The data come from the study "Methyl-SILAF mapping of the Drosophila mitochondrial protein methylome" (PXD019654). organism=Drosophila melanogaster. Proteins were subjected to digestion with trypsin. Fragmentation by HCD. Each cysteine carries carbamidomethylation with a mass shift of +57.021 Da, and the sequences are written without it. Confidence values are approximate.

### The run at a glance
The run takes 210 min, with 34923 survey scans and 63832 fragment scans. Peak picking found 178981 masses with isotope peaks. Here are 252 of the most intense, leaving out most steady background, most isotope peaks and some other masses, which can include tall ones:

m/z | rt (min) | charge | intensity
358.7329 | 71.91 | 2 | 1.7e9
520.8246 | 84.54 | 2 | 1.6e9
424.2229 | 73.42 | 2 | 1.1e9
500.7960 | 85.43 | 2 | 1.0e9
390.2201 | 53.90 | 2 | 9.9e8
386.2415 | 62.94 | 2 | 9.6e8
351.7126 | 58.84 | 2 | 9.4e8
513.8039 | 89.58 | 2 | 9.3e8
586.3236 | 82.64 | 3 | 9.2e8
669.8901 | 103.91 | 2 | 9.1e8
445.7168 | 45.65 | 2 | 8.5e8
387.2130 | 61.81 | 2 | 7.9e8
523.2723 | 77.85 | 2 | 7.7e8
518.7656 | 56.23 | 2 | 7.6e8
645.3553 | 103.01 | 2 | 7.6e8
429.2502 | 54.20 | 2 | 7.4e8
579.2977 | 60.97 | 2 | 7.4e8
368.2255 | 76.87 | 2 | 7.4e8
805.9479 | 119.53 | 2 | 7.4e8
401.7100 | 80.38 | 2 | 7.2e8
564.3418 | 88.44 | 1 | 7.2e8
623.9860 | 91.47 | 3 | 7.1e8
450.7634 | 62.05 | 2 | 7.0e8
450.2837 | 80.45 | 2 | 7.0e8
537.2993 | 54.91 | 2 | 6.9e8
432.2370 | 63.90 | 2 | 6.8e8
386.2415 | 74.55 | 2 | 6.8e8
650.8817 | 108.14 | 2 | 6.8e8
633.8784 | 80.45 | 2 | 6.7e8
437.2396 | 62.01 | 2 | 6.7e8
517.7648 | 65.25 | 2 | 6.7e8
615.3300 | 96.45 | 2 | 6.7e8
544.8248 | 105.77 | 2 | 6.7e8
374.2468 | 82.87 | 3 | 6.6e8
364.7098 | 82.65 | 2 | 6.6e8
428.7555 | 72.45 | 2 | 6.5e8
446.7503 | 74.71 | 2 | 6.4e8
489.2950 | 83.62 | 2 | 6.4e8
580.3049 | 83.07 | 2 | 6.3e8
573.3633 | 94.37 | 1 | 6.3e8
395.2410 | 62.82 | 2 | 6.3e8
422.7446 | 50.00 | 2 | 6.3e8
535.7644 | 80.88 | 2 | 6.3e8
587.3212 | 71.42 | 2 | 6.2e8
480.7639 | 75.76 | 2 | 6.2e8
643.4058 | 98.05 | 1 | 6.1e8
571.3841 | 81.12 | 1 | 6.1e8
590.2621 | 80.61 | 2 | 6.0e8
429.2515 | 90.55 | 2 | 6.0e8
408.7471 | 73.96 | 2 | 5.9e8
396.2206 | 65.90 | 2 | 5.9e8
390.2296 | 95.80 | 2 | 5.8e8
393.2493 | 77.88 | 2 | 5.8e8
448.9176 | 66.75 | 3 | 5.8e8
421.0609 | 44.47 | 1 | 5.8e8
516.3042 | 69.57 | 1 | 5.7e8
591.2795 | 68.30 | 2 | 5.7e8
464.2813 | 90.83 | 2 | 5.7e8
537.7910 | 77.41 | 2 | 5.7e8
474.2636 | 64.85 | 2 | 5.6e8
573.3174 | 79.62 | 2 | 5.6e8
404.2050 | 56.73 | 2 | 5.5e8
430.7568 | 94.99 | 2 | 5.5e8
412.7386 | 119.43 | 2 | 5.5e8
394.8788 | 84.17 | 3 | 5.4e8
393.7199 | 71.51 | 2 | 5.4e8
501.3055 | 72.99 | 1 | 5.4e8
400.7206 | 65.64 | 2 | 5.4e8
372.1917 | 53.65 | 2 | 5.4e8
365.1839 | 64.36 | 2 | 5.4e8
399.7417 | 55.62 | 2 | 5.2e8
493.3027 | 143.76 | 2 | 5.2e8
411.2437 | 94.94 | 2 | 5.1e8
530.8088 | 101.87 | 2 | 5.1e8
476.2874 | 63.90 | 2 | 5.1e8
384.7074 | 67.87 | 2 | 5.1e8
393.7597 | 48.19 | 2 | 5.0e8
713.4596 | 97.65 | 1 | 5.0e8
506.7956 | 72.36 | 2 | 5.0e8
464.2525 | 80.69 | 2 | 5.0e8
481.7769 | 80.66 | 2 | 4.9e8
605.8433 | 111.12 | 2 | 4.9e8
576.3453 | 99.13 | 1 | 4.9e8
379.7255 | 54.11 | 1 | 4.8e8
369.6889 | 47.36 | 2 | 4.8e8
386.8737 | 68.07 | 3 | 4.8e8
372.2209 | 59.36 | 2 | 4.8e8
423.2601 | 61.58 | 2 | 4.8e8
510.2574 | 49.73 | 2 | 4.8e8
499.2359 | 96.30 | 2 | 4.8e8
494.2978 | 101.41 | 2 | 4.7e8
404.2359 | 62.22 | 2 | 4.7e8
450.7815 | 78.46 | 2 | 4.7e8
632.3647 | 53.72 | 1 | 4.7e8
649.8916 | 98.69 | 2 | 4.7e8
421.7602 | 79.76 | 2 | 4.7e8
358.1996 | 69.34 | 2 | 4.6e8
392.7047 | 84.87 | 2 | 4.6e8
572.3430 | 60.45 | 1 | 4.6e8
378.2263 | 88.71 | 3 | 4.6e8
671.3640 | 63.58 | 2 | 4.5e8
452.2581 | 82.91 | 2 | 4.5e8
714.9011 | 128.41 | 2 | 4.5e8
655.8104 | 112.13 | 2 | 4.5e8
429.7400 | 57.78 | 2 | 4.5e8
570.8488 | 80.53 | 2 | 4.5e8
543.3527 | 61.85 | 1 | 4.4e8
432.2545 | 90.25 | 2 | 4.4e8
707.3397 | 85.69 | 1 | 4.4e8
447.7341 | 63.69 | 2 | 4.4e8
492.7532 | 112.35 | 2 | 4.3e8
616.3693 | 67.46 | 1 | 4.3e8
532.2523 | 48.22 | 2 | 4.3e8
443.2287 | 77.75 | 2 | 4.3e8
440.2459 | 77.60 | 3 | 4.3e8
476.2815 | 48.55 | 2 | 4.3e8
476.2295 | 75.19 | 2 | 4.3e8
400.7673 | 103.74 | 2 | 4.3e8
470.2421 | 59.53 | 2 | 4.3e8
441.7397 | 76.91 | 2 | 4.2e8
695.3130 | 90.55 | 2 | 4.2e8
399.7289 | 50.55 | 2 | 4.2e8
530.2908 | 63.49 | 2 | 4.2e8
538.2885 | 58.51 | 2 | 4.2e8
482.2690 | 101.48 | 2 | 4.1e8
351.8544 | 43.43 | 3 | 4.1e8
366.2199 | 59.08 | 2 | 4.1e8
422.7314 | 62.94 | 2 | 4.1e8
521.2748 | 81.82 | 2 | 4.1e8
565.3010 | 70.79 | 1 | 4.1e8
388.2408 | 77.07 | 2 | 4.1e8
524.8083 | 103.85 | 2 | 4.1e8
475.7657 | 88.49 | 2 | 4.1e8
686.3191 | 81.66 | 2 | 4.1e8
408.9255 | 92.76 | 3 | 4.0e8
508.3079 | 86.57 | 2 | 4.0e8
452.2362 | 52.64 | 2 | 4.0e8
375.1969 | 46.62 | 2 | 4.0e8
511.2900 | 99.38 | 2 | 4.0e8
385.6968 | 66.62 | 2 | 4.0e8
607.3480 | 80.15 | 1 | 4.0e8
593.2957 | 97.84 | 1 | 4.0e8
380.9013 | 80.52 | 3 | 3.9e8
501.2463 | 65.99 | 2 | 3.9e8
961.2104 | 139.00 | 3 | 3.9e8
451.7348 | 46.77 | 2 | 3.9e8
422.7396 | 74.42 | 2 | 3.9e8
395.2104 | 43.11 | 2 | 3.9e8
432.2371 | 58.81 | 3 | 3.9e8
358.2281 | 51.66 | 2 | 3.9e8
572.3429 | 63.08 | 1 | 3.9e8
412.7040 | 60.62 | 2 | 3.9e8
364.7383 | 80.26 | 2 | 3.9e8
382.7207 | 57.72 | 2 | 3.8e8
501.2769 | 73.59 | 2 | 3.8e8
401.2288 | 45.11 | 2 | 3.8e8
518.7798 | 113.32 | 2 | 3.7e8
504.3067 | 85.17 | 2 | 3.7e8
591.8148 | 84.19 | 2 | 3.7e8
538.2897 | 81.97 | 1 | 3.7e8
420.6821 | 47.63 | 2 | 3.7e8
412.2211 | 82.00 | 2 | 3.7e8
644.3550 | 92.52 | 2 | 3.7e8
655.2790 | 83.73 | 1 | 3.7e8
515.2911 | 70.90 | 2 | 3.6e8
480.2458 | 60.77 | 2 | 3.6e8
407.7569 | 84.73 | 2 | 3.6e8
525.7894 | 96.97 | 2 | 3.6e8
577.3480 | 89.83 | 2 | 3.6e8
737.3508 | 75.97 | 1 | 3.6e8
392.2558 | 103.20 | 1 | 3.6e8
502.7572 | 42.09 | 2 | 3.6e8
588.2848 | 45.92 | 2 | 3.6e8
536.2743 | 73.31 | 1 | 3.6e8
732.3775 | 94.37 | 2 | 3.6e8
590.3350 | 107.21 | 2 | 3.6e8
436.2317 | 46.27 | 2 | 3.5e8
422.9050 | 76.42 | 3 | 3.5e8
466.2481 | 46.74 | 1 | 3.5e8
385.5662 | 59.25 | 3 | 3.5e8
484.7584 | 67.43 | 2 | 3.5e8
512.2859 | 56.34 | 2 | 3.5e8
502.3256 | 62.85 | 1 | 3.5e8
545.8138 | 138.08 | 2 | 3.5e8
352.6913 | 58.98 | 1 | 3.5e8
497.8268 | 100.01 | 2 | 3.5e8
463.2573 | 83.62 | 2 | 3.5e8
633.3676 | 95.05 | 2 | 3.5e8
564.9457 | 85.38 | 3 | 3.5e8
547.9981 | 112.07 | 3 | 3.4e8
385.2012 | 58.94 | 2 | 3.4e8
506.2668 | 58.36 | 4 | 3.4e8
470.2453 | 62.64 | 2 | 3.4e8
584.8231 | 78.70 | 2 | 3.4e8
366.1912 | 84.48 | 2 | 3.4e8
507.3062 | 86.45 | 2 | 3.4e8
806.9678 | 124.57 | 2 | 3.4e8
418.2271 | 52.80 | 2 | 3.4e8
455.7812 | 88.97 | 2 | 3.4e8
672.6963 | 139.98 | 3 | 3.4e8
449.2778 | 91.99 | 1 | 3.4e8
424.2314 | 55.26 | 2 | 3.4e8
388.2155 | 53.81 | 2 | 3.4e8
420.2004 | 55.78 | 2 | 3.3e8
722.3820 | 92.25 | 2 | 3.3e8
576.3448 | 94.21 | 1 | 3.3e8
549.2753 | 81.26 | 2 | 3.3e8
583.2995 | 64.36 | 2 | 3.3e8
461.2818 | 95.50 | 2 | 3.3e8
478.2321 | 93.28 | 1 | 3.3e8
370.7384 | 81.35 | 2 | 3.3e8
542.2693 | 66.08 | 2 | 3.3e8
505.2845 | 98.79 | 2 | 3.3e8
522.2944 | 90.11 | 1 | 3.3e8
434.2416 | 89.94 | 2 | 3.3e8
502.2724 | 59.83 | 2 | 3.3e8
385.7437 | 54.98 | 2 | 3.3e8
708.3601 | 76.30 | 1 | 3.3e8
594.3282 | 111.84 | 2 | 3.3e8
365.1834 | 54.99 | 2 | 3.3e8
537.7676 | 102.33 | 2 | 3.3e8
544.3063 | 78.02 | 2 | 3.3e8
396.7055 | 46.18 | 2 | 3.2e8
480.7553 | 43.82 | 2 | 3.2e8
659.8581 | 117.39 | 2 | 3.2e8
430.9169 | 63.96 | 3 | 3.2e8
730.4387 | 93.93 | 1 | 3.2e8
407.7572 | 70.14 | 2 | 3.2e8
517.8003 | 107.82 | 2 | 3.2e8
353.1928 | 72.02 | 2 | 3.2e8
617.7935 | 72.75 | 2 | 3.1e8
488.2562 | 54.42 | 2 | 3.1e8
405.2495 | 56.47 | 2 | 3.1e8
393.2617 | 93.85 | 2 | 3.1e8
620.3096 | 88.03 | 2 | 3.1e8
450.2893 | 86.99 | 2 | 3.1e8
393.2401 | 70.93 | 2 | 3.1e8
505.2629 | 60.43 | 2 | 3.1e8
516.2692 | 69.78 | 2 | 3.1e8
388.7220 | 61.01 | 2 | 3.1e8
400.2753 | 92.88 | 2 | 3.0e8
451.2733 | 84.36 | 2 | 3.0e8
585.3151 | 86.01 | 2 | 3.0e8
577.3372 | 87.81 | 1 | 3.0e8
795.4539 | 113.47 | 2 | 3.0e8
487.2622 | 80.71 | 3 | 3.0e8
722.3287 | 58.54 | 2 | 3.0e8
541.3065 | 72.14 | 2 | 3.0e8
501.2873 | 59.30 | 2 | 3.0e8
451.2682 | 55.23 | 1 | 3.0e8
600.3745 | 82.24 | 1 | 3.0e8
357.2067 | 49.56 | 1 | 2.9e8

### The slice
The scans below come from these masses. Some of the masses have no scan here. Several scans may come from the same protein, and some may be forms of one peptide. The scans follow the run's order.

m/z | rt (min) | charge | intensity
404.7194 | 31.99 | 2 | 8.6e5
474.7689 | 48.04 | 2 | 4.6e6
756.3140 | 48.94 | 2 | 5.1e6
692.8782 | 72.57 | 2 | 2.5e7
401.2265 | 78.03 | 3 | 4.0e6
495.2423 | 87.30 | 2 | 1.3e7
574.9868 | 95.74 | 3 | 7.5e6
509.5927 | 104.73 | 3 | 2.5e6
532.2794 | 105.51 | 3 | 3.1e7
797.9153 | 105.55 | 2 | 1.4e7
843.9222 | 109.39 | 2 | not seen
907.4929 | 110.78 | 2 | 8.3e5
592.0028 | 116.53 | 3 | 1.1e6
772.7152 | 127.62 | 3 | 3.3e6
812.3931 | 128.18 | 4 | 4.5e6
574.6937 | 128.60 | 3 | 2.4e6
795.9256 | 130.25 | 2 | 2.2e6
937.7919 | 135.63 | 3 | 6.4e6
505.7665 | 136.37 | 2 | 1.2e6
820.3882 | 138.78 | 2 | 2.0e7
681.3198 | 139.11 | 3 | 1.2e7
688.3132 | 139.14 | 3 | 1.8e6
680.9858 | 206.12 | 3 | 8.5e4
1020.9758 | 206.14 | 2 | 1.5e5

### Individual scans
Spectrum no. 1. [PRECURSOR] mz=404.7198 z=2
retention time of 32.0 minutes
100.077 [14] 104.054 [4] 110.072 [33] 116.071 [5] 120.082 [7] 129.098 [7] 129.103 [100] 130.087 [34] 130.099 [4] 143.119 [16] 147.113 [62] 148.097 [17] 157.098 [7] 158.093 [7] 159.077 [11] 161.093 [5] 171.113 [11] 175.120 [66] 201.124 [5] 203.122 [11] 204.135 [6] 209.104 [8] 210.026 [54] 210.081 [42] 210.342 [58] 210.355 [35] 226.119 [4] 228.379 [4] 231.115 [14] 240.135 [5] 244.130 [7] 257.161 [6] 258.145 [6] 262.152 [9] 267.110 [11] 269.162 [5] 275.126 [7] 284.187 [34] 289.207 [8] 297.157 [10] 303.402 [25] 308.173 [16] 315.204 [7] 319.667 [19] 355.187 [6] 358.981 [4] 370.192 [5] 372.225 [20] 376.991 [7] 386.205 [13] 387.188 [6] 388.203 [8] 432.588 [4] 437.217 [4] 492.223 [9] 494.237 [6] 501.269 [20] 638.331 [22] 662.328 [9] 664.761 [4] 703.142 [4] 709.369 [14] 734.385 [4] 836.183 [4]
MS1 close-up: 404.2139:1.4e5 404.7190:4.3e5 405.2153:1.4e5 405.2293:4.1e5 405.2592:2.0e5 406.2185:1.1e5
Shortlist:
* VAHEGPAK (near certain)
Protein: LD24471p (LD24471, O77477)
Ion assignments: 110.07: immonium H, 129.10: y(1)-18, 130.09: y(1)-17, 143.12: a(2), 147.11: y(1), 171.11: b(2), 201.12: y(2)-17, 226.12: internal-GPA, 308.17: b(3), 315.20: y(3), 319.67: y(6)^2, 355.19: y(7)^2, 372.23: y(4), 437.22: b(4), 494.24: b(5), 501.27: y(5), 638.33: y(6), 662.33: b(7), 709.37: y(7)

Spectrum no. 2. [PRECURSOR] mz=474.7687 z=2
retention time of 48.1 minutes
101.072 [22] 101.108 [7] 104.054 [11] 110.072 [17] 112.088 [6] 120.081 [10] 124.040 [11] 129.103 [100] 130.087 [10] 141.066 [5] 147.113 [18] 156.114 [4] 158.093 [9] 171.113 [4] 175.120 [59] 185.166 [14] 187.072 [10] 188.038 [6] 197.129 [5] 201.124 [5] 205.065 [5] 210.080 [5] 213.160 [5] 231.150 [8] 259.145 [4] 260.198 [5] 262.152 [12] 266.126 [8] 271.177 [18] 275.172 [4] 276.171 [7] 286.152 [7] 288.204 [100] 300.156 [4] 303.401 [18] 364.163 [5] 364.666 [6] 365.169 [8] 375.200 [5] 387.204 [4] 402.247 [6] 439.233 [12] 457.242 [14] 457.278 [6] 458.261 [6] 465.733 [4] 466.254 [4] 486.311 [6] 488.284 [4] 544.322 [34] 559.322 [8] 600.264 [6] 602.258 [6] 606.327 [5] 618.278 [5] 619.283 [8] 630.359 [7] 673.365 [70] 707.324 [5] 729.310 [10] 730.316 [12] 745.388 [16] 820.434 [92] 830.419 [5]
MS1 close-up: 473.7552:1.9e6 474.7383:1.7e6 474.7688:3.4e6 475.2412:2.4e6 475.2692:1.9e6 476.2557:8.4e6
Shortlist:
* KFEAAVQR (near certain)
Protein: LD24471p (LD24471, O77477)
Ion assignments: 101.07: immonium Q, 101.11: a(1), 112.09: immonium R-17, 120.08: immonium F, 158.09: y(1)-17, 175.12: y(1), 259.15: b(2)-17, 276.17: b(2), 286.15: y(2)-17, 387.20: b(3)-18, 402.25: y(3), 466.25: p-17^2, 544.32: y(5), 673.37: y(6), 820.43: y(7)

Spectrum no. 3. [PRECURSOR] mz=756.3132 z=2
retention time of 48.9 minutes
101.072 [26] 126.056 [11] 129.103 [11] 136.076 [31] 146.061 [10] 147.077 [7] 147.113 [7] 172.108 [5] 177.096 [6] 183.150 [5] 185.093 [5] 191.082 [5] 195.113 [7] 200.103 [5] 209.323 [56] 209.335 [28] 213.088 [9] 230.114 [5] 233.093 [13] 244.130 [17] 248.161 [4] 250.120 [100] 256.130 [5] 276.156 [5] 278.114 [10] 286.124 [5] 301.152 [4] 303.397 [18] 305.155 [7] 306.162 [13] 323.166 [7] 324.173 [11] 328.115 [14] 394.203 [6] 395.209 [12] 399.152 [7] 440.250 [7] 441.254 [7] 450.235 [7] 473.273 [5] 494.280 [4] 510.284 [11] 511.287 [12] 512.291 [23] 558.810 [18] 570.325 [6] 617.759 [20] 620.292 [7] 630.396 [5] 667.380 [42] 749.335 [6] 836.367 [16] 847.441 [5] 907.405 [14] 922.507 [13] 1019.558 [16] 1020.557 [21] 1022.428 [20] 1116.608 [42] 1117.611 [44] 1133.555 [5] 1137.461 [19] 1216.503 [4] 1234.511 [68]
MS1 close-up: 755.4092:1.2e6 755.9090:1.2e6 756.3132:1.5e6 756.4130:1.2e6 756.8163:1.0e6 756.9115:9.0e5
Shortlist:
* NYPDDASENTEEK (near certain)
Protein: LD24471p (LD24471, O77477)
Ion assignments: 129.10: y(1)-18, 136.08: immonium Y, 147.11: y(1), 250.12: a(2), 276.16: y(2), 278.11: b(2), 328.12: internal-PDD, 399.15: internal-PDDA, 617.76: y(11)^2, 620.29: y(5), 749.34: y(6), 836.37: y(7), 907.41: y(8), 1022.43: y(9), 1137.46: y(10), 1216.50: y(11)-18, 1234.51: y(11)

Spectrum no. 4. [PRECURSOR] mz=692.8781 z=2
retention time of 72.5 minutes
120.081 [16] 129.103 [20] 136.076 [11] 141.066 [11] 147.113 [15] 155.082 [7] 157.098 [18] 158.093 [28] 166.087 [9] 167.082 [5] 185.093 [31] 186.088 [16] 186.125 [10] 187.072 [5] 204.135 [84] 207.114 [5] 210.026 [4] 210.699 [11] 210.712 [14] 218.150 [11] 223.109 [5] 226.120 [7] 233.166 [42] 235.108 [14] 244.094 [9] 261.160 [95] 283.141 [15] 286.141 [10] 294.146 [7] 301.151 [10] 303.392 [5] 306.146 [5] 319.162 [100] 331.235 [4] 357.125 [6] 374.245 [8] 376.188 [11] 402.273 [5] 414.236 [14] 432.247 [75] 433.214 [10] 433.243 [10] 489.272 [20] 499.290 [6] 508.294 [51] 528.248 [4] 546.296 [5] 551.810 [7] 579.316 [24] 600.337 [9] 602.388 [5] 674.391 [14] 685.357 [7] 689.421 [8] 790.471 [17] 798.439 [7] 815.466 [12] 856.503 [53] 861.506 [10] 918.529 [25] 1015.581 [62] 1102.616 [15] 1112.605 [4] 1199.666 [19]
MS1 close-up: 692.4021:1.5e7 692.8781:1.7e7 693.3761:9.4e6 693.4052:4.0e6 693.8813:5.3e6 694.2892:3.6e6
Shortlist:
* NAPSPGATSSLAIAK (near certain)
Protein: L-2-hydroxyglutarate dehydrogenase, mitochondrial (L2HGDH, Q9VJ28)
Ion assignments: 129.10: y(1)-18, 147.11: y(1), 158.09: a(2), 186.09: b(2), 218.15: y(2), 226.12: internal-PGA, 283.14: b(3), 331.24: y(3), 402.27: y(4), 499.29: y(11)-18^2, 508.29: y(11)^2, 551.81: y(12)^2, 600.34: y(13)^2, 602.39: y(6), 689.42: y(7), 790.47: y(8), 861.51: y(9), 918.53: y(10), 1015.58: y(11), 1102.62: y(12), 1199.67: y(13)

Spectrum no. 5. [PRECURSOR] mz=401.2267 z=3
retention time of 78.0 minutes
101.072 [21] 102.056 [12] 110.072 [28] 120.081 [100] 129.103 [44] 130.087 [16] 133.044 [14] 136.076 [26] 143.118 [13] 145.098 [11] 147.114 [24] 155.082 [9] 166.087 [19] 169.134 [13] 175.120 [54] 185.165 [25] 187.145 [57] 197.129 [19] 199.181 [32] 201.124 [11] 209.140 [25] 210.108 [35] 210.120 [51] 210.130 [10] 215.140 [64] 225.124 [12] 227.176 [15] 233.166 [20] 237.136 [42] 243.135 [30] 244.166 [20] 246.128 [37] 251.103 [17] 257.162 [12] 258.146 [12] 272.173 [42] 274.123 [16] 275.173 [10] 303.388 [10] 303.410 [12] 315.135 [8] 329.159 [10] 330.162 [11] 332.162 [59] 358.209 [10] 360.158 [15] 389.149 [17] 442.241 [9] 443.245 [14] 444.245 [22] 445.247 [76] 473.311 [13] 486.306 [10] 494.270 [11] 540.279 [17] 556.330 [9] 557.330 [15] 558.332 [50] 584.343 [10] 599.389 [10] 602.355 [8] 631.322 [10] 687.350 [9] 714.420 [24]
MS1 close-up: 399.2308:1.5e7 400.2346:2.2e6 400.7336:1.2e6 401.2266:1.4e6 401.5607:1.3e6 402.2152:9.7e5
Shortlist:
* TLCLDLKNPK (near certain)
Protein: Alpha-methylacyl-CoA racemase, isoform A (Amacr, Q9VIK0)
Ion assignments: 129.10: y(1)-18, 130.09: y(1)-17, 133.04: immonium C(cam), 147.11: y(1), 187.15: a(2), 197.13: b(2)-18, 215.14: b(2), 244.17: y(2), 358.21: y(3), 486.31: y(4), 494.27: y(8)^2, 599.39: y(5), 714.42: y(6)

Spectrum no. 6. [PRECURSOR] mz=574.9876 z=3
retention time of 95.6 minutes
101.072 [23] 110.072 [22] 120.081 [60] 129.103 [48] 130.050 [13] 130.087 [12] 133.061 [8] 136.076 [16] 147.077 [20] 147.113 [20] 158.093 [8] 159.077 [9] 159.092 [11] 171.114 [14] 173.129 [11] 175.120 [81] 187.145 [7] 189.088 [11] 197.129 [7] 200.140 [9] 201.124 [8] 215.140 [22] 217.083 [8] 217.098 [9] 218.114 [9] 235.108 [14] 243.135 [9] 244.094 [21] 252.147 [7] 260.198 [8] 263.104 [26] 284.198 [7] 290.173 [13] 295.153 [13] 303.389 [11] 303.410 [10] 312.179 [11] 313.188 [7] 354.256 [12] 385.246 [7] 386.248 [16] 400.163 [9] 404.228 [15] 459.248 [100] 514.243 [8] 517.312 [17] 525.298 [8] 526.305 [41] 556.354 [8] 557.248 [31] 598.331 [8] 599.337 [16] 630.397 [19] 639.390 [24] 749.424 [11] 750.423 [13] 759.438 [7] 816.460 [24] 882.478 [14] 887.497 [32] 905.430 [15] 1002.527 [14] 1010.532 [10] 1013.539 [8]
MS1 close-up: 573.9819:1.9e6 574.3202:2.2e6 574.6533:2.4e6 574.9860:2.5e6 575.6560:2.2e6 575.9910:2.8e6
Shortlist: unidentified

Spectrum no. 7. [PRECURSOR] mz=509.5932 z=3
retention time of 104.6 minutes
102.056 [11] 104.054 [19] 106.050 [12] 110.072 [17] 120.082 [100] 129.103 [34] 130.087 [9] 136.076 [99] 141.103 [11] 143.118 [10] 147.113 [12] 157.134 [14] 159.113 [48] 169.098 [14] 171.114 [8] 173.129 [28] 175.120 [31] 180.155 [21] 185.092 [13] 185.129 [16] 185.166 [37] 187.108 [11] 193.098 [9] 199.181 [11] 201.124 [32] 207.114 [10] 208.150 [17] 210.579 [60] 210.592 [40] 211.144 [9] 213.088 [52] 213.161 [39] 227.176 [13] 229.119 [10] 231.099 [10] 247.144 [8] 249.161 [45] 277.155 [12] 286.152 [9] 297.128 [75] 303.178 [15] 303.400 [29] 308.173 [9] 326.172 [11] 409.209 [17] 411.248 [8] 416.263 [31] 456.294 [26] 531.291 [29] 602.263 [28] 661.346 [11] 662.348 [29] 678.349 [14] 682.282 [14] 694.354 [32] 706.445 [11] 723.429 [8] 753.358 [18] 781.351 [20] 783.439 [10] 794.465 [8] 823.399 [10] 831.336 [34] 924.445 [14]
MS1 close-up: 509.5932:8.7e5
Shortlist:
* YIPDITEYDIQR selected as M+1 (near certain)
Protein: L-2-hydroxyglutarate dehydrogenase, mitochondrial (L2HGDH, Q9VJ28)
Ion assignments: 102.06: immonium E, 136.08: immonium Y, 175.12: y(1), 249.16: a(2), 277.16: b(2), 286.15: y(2)-17, 303.18: y(2), 326.17: internal-IPD, 416.26: y(3), 531.29: y(4), 694.35: y(5), 823.40: y(6), 924.45: y(7)

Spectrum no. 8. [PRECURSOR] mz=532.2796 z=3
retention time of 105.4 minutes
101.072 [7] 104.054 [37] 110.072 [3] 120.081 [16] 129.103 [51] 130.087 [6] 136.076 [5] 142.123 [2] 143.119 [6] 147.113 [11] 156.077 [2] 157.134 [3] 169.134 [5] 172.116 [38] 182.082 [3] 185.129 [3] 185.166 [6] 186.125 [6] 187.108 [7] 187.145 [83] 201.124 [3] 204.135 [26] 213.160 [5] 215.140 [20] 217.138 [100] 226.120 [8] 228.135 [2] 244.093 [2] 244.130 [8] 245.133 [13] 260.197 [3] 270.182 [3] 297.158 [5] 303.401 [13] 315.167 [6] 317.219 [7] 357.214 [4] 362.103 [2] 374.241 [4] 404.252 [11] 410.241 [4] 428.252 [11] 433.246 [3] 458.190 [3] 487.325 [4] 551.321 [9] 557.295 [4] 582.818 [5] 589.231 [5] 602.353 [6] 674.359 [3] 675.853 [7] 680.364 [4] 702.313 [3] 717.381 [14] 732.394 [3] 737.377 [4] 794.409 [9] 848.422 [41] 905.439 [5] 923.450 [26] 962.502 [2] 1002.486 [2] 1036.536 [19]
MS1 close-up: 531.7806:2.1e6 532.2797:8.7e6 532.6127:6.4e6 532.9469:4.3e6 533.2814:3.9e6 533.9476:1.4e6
Shortlist:
* MIADKIENEFSIGK (near certain)
Protein: L-2-hydroxyglutarate dehydrogenase, mitochondrial (L2HGDH, Q9VJ28)
Ion assignments: 104.05: immonium M, 120.08: immonium F, 129.10: y(1)-18, 130.09: y(1)-17, 147.11: y(1), 157.13: internal-IA-28, 185.13: internal-IA, 186.13: y(2)-18, 187.11: y(2)-17, 201.12: internal-SI, 204.14: y(2), 217.14: a(2), 244.09: internal-EN, 244.13: internal-DK, 245.13: b(2), 315.17: internal-ADK, 317.22: y(3), 357.21: internal-DKI, 404.25: y(4), 428.25: internal-IADK, 551.32: y(5), 582.82: y(10)^2, 675.85: y(12)^2, 680.36: y(6), 732.39: y(13)^2, 794.41: y(7), 905.44: y(8)-18, 923.45: y(8), 1036.54: y(9)

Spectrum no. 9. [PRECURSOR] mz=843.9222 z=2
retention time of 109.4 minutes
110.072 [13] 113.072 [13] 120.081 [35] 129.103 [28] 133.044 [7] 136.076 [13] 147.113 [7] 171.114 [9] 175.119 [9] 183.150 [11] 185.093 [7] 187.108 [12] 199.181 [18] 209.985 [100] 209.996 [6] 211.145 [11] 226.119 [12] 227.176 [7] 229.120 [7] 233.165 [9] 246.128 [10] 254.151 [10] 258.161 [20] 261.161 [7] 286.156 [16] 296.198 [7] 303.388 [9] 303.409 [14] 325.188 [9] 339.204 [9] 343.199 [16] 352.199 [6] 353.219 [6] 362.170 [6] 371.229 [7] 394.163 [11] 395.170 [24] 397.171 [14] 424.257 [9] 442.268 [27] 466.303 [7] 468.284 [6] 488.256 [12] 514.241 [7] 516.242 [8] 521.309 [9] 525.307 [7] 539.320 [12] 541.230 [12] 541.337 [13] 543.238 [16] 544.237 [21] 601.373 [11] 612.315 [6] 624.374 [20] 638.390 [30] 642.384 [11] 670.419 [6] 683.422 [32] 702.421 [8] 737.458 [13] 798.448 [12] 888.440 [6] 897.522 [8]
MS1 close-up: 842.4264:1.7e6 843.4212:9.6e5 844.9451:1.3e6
Shortlist: not identified

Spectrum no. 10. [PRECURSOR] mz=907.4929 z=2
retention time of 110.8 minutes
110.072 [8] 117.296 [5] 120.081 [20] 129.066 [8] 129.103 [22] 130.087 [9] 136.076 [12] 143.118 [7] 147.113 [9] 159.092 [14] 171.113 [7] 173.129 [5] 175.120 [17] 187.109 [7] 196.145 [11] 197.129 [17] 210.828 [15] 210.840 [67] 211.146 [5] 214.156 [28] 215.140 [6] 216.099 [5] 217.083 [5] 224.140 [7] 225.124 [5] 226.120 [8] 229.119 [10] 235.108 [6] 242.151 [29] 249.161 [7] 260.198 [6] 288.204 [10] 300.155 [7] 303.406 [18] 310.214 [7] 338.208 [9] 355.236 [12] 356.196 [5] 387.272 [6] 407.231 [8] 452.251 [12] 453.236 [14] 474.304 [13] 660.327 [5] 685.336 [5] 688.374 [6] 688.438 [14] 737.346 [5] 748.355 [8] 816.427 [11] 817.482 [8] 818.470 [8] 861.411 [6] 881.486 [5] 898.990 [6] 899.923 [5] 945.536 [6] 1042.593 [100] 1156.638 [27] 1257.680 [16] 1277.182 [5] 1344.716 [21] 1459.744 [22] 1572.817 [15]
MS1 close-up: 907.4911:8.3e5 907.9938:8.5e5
Shortlist:
* QLLDSTNPQETISVLR (near certain)
Protein: LD24471p (LD24471, O77477)
Ion assignments: 175.12: y(1), 187.11: internal-SV, 197.13: internal-TI-18, 214.16: a(2), 215.14: internal-TI, 216.10: internal-TN, 224.14: b(2)-18, 225.12: b(2)-17, 226.12: internal-PQ, 229.12: internal-LD, 242.15: b(2), 288.20: y(2), 338.21: b(3)-17, 355.24: b(3), 387.27: y(3), 452.25: b(4)-18, 453.24: b(4)-17, 474.30: y(4), 688.44: y(6), 817.48: y(7), 945.54: y(8), 1042.59: y(9), 1156.64: y(10), 1257.68: y(11), 1344.72: y(12), 1459.74: y(13), 1572.82: y(14)

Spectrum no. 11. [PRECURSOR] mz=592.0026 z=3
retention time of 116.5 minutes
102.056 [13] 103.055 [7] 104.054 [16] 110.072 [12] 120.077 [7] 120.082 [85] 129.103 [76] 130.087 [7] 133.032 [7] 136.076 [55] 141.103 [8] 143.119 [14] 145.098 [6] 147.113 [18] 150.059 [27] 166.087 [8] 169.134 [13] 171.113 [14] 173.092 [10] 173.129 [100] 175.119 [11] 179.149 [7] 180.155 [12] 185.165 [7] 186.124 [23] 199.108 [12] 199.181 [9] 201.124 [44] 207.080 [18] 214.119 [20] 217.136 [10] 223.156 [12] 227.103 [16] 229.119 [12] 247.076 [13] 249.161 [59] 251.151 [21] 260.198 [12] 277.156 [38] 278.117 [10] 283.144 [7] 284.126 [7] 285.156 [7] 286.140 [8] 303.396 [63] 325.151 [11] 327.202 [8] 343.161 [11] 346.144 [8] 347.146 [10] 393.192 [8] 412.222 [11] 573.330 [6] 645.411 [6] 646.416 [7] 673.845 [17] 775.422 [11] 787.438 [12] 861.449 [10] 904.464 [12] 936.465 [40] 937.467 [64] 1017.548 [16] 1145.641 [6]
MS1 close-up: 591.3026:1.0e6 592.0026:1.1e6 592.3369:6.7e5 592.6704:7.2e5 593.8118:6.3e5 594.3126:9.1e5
Shortlist:
* SIVESLKLEGSEELLK (very likely)
Protein: LD24471p (LD24471, O77477)
Ion assignments: 102.06: immonium E, 129.10: y(1)-18, 130.09: y(1)-17, 147.11: y(1), 173.13: a(2), 201.12: b(2), 260.20: y(2), 573.33: y(10)^2, 775.42: y(7), 787.44: y(14)^2, 904.46: y(8), 1017.55: y(9), 1145.64: y(10)

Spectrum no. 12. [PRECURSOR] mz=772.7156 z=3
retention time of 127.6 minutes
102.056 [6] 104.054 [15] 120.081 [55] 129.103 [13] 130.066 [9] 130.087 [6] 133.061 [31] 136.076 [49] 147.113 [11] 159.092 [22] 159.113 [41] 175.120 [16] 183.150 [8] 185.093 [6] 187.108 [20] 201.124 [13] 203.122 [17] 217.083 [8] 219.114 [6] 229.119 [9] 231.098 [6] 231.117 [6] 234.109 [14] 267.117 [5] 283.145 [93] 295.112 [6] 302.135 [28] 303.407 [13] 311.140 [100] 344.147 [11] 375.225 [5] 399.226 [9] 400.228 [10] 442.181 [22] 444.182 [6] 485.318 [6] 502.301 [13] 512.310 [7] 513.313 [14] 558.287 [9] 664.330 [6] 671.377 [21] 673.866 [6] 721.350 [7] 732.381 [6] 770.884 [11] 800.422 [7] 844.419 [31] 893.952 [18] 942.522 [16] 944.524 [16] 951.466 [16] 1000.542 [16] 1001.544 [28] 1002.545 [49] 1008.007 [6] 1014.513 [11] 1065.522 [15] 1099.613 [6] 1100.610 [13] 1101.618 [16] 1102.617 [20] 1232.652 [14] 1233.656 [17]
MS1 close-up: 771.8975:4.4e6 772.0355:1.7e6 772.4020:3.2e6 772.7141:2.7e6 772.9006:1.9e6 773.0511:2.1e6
Shortlist:
* SVDLDVFVNPDNRPMDLVDR (near certain)
Protein: LD24471p (LD24471, O77477)
Ion assignments: 104.05: immonium M, 120.08: immonium F, 159.11: a(2), 175.12: y(1), 187.11: b(2), 302.14: b(3), 344.15: internal-DLD, 502.30: y(4), 558.29: y(9)^2, 664.33: y(11)^2, 721.35: y(12)^2, 770.88: y(13)^2, 844.42: y(14)^2, 893.95: y(15)^2, 951.47: y(16)^2, 1008.01: y(17)^2, 1065.52: y(18)^2

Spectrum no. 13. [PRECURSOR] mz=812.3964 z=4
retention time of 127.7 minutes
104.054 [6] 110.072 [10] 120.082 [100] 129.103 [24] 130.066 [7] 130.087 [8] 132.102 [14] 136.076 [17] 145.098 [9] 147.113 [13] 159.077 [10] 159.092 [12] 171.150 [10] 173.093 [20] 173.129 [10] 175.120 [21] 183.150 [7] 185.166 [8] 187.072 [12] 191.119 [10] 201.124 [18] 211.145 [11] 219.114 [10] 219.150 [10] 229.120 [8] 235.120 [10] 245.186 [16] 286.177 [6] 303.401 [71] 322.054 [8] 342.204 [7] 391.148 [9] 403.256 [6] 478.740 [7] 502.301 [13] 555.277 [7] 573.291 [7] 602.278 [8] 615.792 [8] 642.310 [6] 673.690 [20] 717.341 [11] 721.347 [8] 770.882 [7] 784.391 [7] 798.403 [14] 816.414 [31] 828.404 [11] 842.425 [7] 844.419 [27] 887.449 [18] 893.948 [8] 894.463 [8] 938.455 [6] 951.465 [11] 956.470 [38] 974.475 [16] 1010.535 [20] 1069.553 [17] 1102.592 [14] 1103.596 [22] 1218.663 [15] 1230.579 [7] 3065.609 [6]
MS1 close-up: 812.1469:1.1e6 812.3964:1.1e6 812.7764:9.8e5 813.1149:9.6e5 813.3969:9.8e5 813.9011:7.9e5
Shortlist:
* FAAGSSHAVTSVDLDVFVNPDNRPMDLVDR selected as M+2 (very likely)
Protein: LD24471p (LD24471, O77477)
Ion assignments: 104.05: immonium M, 110.07: immonium H, 120.08: immonium F, 175.12: y(1), 191.12: a(2), 219.11: b(2), 502.30: y(4), 615.79: b(13)^2, 721.35: y(12)^2, 770.88: y(13)^2, 828.40: b(9), 844.42: y(14)^2, 893.95: y(15)^2, 951.47: y(16)^2, 1230.58: b(13)

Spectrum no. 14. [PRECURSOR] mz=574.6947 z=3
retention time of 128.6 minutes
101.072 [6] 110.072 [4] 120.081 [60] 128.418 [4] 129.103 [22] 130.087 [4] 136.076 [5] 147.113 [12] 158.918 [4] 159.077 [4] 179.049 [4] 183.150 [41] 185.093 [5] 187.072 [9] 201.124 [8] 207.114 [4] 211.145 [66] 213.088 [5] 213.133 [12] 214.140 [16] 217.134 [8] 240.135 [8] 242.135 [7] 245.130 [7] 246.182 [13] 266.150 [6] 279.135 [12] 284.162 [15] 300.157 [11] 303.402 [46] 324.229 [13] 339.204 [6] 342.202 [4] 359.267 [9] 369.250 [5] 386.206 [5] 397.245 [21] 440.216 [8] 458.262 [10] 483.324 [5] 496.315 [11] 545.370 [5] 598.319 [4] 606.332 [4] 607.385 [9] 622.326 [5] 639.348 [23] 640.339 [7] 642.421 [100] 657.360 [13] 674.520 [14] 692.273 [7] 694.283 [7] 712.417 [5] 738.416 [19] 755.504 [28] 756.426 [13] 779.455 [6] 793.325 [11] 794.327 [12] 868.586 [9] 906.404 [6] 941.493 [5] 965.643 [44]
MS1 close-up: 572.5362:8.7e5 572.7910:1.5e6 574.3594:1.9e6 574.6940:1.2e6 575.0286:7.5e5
Shortlist:
* QKEASLVPLIPSVLVK selected as M+1 (near certain)
Protein: LD24471p (LD24471, O77477)
Ion assignments: 101.07: a(1), 129.10: y(1)-18, 130.09: y(1)-17, 147.11: y(1), 185.09: b(3)-17^2, 240.14: b(2)-17, 246.18: y(2), 266.15: internal-PSV-18, 284.16: internal-PSV, 324.23: internal-PLI, 359.27: y(3), 369.25: y(7)-18^2, 386.21: b(3), 397.25: internal-SLVP, 440.22: b(4)-17, 483.32: y(9)^2, 496.32: internal-PSVLV, 545.37: y(5), 607.39: internal-PLIPSV, 639.35: b(6)-18, 640.34: b(6)-17, 642.42: y(6), 657.36: b(6), 738.42: b(7)-18, 755.50: y(7), 756.43: b(7), 868.59: y(8), 965.64: y(9)

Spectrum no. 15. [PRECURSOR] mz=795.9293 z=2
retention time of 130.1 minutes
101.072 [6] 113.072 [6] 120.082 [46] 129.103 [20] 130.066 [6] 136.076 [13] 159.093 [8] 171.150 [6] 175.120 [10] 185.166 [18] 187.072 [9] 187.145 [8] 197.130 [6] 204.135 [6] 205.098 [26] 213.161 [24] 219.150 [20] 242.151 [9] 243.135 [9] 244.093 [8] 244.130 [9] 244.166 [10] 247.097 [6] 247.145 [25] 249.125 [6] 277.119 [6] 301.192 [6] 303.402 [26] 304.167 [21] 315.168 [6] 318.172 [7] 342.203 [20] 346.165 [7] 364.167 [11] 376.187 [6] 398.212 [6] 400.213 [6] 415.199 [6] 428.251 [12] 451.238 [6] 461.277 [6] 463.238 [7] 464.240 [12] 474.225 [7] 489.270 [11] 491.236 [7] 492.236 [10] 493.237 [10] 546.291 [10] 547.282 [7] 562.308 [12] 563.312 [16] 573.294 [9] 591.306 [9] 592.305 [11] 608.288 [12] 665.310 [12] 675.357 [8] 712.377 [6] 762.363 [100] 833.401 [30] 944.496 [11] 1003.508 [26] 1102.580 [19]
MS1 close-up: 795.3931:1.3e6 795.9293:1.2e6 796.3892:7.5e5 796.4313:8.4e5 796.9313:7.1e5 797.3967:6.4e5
Shortlist:
* VLEFVGLAPGPFCGK (very likely)
Protein: Alpha-methylacyl-CoA racemase, isoform A (Amacr, Q9VIK0)
Ion assignments: 120.08: immonium F, 129.10: y(1)-18, 185.17: a(2), 204.14: y(2), 213.16: b(2), 242.15: internal-GLA, 304.17: internal-FVG, 342.20: b(3), 364.17: y(3), 376.19: internal-EFV, 461.28: a(4), 489.27: b(4), 608.29: y(5), 665.31: y(6), 762.36: y(7), 833.40: y(8), 1003.51: y(10), 1102.58: y(11)

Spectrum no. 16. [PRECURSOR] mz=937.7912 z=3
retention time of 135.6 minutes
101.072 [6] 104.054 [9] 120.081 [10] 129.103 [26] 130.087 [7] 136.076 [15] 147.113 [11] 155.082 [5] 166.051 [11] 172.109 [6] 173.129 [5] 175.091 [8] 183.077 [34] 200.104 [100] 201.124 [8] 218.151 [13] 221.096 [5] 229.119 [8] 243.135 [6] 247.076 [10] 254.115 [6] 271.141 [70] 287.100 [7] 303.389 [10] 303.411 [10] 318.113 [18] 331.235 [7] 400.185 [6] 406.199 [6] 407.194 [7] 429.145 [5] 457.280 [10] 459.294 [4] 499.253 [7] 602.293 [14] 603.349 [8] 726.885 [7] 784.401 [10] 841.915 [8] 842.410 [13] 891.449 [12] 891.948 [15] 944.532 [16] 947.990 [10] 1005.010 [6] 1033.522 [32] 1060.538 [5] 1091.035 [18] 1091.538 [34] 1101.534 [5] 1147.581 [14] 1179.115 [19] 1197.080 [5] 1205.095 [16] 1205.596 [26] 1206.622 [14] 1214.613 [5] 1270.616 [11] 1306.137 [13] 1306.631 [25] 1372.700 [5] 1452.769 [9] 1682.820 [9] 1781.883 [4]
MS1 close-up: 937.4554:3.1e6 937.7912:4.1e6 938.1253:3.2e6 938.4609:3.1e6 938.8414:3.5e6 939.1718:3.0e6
Shortlist:
* AQAMDLDGNLVDDFVFDRGQGSGALAK selected as M+1 (near certain)
Protein: L-2-hydroxyglutarate dehydrogenase, mitochondrial (L2HGDH, Q9VJ28)
Ion assignments: 101.07: immonium Q, 104.05: immonium M, 120.08: immonium F, 129.10: y(1)-18, 130.09: y(1)-17, 147.11: y(1), 172.11: a(2), 183.08: b(2)-17, 200.10: b(2), 201.12: y(2)-17, 218.15: y(2), 229.12: internal-DL, 247.08: internal-MD, 254.12: b(3)-17, 271.14: b(3), 287.10: internal-DGN, 318.11: internal-AMD, 331.24: y(3), 400.19: internal-LDGN, 459.29: y(5), 603.35: y(7), 726.89: y(14)^2, 784.40: y(15)^2, 841.92: y(16)^2, 842.41: y(16)^2 iso1, 891.45: y(17)^2, 891.95: y(17)^2 iso1, 944.53: y(10), 947.99: y(18)^2, 1005.01: y(19)^2, 1033.52: y(20)^2, 1091.04: y(21)^2, 1091.54: y(21)^2 iso1, 1147.58: y(22)^2, 1205.10: y(23)^2, 1205.60: y(23)^2 iso1, 1206.62: y(12), 1270.62: y(24)^2, 1306.14: y(25)^2, 1306.63: y(25)^2 iso1, 1452.77: y(14), 1682.82: y(16), 1781.88: y(17)

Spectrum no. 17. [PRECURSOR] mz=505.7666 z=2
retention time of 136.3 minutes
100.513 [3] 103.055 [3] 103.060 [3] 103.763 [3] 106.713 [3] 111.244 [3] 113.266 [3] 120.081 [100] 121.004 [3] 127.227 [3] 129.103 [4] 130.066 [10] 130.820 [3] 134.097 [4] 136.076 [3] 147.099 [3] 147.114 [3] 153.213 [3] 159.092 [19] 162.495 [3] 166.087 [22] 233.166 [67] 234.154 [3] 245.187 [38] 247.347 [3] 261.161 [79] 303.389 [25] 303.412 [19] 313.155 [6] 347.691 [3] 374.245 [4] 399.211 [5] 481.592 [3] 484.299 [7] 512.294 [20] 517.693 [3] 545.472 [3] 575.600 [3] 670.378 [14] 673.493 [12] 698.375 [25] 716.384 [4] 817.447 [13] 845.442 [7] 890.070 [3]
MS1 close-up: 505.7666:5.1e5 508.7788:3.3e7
Shortlist:
* RQNLWFF (very likely)
Protein: LD24471p (LD24471, O77477)
Ion assignments: 120.08: immonium F, 159.09: immonium W, 166.09: y(1), 313.16: y(2), 399.21: b(3), 484.30: a(4), 512.29: b(4), 670.38: a(5), 698.38: b(5), 817.45: a(6), 845.44: b(6)

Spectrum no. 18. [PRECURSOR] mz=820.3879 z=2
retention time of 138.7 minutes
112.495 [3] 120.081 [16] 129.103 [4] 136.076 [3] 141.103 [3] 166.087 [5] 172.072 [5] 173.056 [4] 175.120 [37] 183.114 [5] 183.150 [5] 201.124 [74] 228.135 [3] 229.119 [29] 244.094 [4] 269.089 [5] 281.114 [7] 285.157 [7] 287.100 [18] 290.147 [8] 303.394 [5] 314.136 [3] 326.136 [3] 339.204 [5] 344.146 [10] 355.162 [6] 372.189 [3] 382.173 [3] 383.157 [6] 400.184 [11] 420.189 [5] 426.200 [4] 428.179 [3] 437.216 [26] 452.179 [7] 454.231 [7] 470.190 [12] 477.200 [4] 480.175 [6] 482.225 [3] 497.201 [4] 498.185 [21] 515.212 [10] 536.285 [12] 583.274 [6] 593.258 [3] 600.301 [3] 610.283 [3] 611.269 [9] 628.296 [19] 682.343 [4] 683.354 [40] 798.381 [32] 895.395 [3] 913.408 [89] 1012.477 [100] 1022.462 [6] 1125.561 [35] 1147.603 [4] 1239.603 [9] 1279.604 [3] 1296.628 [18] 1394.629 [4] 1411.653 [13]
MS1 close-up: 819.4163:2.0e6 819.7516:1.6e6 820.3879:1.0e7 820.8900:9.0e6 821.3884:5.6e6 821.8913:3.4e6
Shortlist:
* DLDGNLVDDFVFDR (near certain)
Protein: L-2-hydroxyglutarate dehydrogenase, mitochondrial (L2HGDH, Q9VJ28)
Ion assignments: 120.08: immonium F, 172.07: internal-GN, 173.06: internal-DG, 175.12: y(1), 201.12: a(2), 228.14: internal-NL, 229.12: b(2), 285.16: internal-GNL, 287.10: internal-DGN, 290.15: y(2), 326.14: b(3)-18, 344.15: b(3), 383.16: b(4)-18, 400.18: internal-LDGN, 420.19: y(3)-17, 437.22: y(3), 477.20: internal-VDDF, 497.20: b(5)-18, 498.19: b(5)-17, 515.21: b(5), 536.29: y(4), 600.30: a(6), 610.28: b(6)-18, 611.27: b(6)-17, 628.30: b(6), 683.35: y(5), 798.38: y(6), 895.40: y(7)-18, 913.41: y(7), 1012.48: y(8), 1125.56: y(9), 1239.60: y(10), 1279.60: y(11)-17, 1296.63: y(11), 1394.63: y(12)-17, 1411.65: y(12)

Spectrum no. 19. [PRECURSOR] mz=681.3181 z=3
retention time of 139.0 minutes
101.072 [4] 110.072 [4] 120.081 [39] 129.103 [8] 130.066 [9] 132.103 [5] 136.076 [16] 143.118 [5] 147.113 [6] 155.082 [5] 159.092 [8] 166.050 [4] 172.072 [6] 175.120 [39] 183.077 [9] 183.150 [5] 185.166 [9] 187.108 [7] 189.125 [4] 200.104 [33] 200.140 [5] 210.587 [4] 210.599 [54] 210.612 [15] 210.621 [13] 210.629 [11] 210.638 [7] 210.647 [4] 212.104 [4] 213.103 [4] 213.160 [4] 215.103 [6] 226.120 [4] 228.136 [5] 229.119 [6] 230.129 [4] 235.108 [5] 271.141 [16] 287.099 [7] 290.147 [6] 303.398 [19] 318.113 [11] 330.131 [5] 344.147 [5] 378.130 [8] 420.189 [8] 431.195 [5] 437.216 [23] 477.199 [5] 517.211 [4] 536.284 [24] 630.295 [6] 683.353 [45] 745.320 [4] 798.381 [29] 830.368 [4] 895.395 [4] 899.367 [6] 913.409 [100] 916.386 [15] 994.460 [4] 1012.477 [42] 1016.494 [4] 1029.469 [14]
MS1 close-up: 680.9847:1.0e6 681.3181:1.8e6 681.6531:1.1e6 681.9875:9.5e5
Shortlist:
* AQAMDLDGNLVDDFVFDR selected as M+1 (near certain)
Protein: L-2-hydroxyglutarate dehydrogenase, mitochondrial (L2HGDH, Q9VJ28)
Ion assignments: 101.07: immonium Q, 120.08: immonium F, 172.07: internal-GN, 175.12: y(1), 183.08: b(2)-17, 185.17: internal-LV-28, 187.11: internal-VD-28, 200.10: b(2), 200.14: internal-NL-28, 210.60: y(3)-17^2, 213.16: internal-LV, 215.10: internal-VD, 228.14: internal-NL, 229.12: internal-DL, 271.14: b(3), 287.10: internal-DGN, 290.15: y(2), 318.11: internal-AMD, 330.13: internal-VDD, 344.15: internal-DLD, 378.13: internal-DDF, 420.19: y(3)-17, 431.20: internal-AMDL, 437.22: y(3), 477.20: internal-VDDF, 517.21: b(5), 536.28: y(4), 630.30: b(6), 683.35: y(5), 745.32: b(7), 798.38: y(6), 895.40: y(7)-18, 899.37: b(9)-17, 913.41: y(7), 916.39: b(9), 994.46: y(8)-18, 1012.48: y(8), 1029.47: b(10)

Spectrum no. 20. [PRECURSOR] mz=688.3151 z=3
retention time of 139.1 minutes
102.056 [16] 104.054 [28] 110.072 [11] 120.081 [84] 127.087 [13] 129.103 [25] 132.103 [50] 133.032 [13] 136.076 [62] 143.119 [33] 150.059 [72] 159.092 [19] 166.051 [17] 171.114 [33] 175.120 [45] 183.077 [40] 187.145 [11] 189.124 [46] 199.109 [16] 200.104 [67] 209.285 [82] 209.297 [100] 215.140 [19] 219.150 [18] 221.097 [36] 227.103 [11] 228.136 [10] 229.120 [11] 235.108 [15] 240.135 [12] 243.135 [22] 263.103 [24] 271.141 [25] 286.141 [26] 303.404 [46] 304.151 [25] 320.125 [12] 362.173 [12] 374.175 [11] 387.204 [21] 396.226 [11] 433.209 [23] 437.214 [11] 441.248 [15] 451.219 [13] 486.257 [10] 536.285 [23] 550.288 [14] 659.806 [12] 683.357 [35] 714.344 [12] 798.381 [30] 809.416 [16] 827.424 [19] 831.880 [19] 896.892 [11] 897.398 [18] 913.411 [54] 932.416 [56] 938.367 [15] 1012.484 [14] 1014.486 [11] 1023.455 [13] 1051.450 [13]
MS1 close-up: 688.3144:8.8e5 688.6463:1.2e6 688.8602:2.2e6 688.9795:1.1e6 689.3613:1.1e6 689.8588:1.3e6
Relative to scan 18, the neutral mass is about 423.16 Da heavier. The peaks in common include scan 18's y(1), y(3), y(4), y(5), y(6), y(7) and y(8). Moved by the same mass: that scan's b(5) to 938.37 (b(9) here), b(6) to 1051.45 (b(10) here).
Shortlist:
* AQAMDLDGNLVDDFVFDR and a sodium ion in place of a proton (+21.982 Da), position not fixed by the fragments (very likely)
Protein: L-2-hydroxyglutarate dehydrogenase, mitochondrial (L2HGDH, Q9VJ28)
Ion assignments: 104.05: immonium M, 120.08: immonium F, 175.12: y(1), 183.08: b(2)-17, 200.10: b(2), 271.14: b(3), 286.14: internal-LDG, 362.17: internal-DFV, 437.21: y(3), 536.29: y(4), 683.36: y(5), 798.38: y(6), 896.89: y(15)^2, 897.40: y(15)^2 iso1, 913.41: y(7), 932.42: y(16)^2, 938.37: b(9), 1012.48: y(8), 1023.46: a(10), 1051.45: b(10)

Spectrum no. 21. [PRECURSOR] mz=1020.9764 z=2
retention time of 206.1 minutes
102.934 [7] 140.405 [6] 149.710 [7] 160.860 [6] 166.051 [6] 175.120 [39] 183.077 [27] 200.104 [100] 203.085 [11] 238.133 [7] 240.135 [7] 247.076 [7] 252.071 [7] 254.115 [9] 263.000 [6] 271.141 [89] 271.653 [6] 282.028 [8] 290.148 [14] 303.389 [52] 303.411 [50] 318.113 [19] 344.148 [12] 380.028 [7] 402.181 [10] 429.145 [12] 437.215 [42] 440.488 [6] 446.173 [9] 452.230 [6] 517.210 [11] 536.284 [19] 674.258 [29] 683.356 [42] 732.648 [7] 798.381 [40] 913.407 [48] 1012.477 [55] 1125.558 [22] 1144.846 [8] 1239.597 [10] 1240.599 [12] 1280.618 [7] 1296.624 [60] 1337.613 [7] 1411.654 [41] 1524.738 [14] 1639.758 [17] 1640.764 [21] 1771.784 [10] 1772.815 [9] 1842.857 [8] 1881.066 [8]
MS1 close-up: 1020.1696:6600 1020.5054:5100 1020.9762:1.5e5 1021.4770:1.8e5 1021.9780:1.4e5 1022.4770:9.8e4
Relative to scan 20, this peptide measures about 21.99 Da lighter. Shared peaks include that scan's b(3), y(1), y(3), y(4), y(5), y(6), y(7) and y(8).
Shortlist:
* AQAMDLDGNLVDDFVFDR (near certain)
Protein: L-2-hydroxyglutarate dehydrogenase, mitochondrial (L2HGDH, Q9VJ28)
Ion assignments: 175.12: y(1), 183.08: b(2)-17, 200.10: b(2), 203.09: internal-AM, 247.08: internal-MD, 254.12: b(3)-17, 271.14: b(3), 290.15: y(2), 318.11: internal-AMD, 344.15: internal-DLD, 402.18: b(4), 437.22: y(3), 446.17: internal-QAMD, 517.21: b(5), 536.28: y(4), 683.36: y(5), 798.38: y(6), 913.41: y(7), 1012.48: y(8), 1125.56: y(9), 1239.60: y(10), 1240.60: y(10) iso1, 1296.62: y(11), 1411.65: y(12), 1524.74: y(13), 1639.76: y(14), 1640.76: y(14) iso1

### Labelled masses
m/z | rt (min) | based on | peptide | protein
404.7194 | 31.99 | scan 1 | VAHEGPAK | LD24471p (O77477)
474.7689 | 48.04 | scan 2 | KFEAAVQR | LD24471p (O77477)
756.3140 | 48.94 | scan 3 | NYPDDASENTEEK | LD24471p (O77477)
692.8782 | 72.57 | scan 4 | NAPSPGATSSLAIAK | L2HGDH
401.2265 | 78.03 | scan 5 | TLCLDLKNPK | Amacr
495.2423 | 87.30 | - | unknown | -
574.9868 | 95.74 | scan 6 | unknown | -
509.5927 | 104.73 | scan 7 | YIPDITEYDIQR selected as M+1 | L2HGDH
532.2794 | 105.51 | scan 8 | MIADKIENEFSIGK | L2HGDH
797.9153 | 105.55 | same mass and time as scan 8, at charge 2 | MIADKIENEFSIGK | L2HGDH
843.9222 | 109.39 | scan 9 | unknown | -
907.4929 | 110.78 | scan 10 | QLLDSTNPQETISVLR | LD24471p (O77477)
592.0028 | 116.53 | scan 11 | SIVESLKLEGSEELLK | LD24471p (O77477)
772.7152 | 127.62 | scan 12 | SVDLDVFVNPDNRPMDLVDR | LD24471p (O77477)
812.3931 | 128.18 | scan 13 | FAAGSSHAVTSVDLDVFVNPDNRPMDLVDR selected as M+2 | LD24471p (O77477)
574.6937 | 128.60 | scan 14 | QKEASLVPLIPSVLVK selected as M+1 | LD24471p (O77477)
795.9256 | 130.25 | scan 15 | VLEFVGLAPGPFCGK | Amacr
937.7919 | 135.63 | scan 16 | AQAMDLDGNLVDDFVFDRGQGSGALAK selected as M+1 | L2HGDH
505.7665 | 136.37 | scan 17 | RQNLWFF | LD24471p (O77477)
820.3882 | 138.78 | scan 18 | DLDGNLVDDFVFDR | L2HGDH
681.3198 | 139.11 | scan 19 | AQAMDLDGNLVDDFVFDR selected as M+1 | L2HGDH
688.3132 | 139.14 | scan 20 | AQAMDLDGNLVDDFVFDR + a sodium ion in place of a proton (+21.982 Da) (site open) | L2HGDH
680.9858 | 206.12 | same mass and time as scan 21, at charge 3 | AQAMDLDGNLVDDFVFDR | L2HGDH
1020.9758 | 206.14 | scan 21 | AQAMDLDGNLVDDFVFDR | L2HGDH

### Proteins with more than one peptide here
- Scans 1, 2, 3, 10, 11, 12, 13, 14 and 17: 9 peptides of LD24471p (LD24471, O77477). These scans cover residues 26-63, 70-101, 191-203, 261-276, 324-331 and 356-362 of its 406 residues.
- Scans 4, 7, 8, 16, 18, 19, 20 and 21: 6 peptides of L-2-hydroxyglutarate dehydrogenase, mitochondrial (L2HGDH, Q9VJ28). These scans cover residues 376-387, 394-420 and 427-455 of its 455 residues.
- Scans 5 and 15: 2 peptides of Alpha-methylacyl-CoA racemase, isoform A (Amacr, Q9VIK0). These scans cover residues 8-22 and 51-60 of its 373 residues.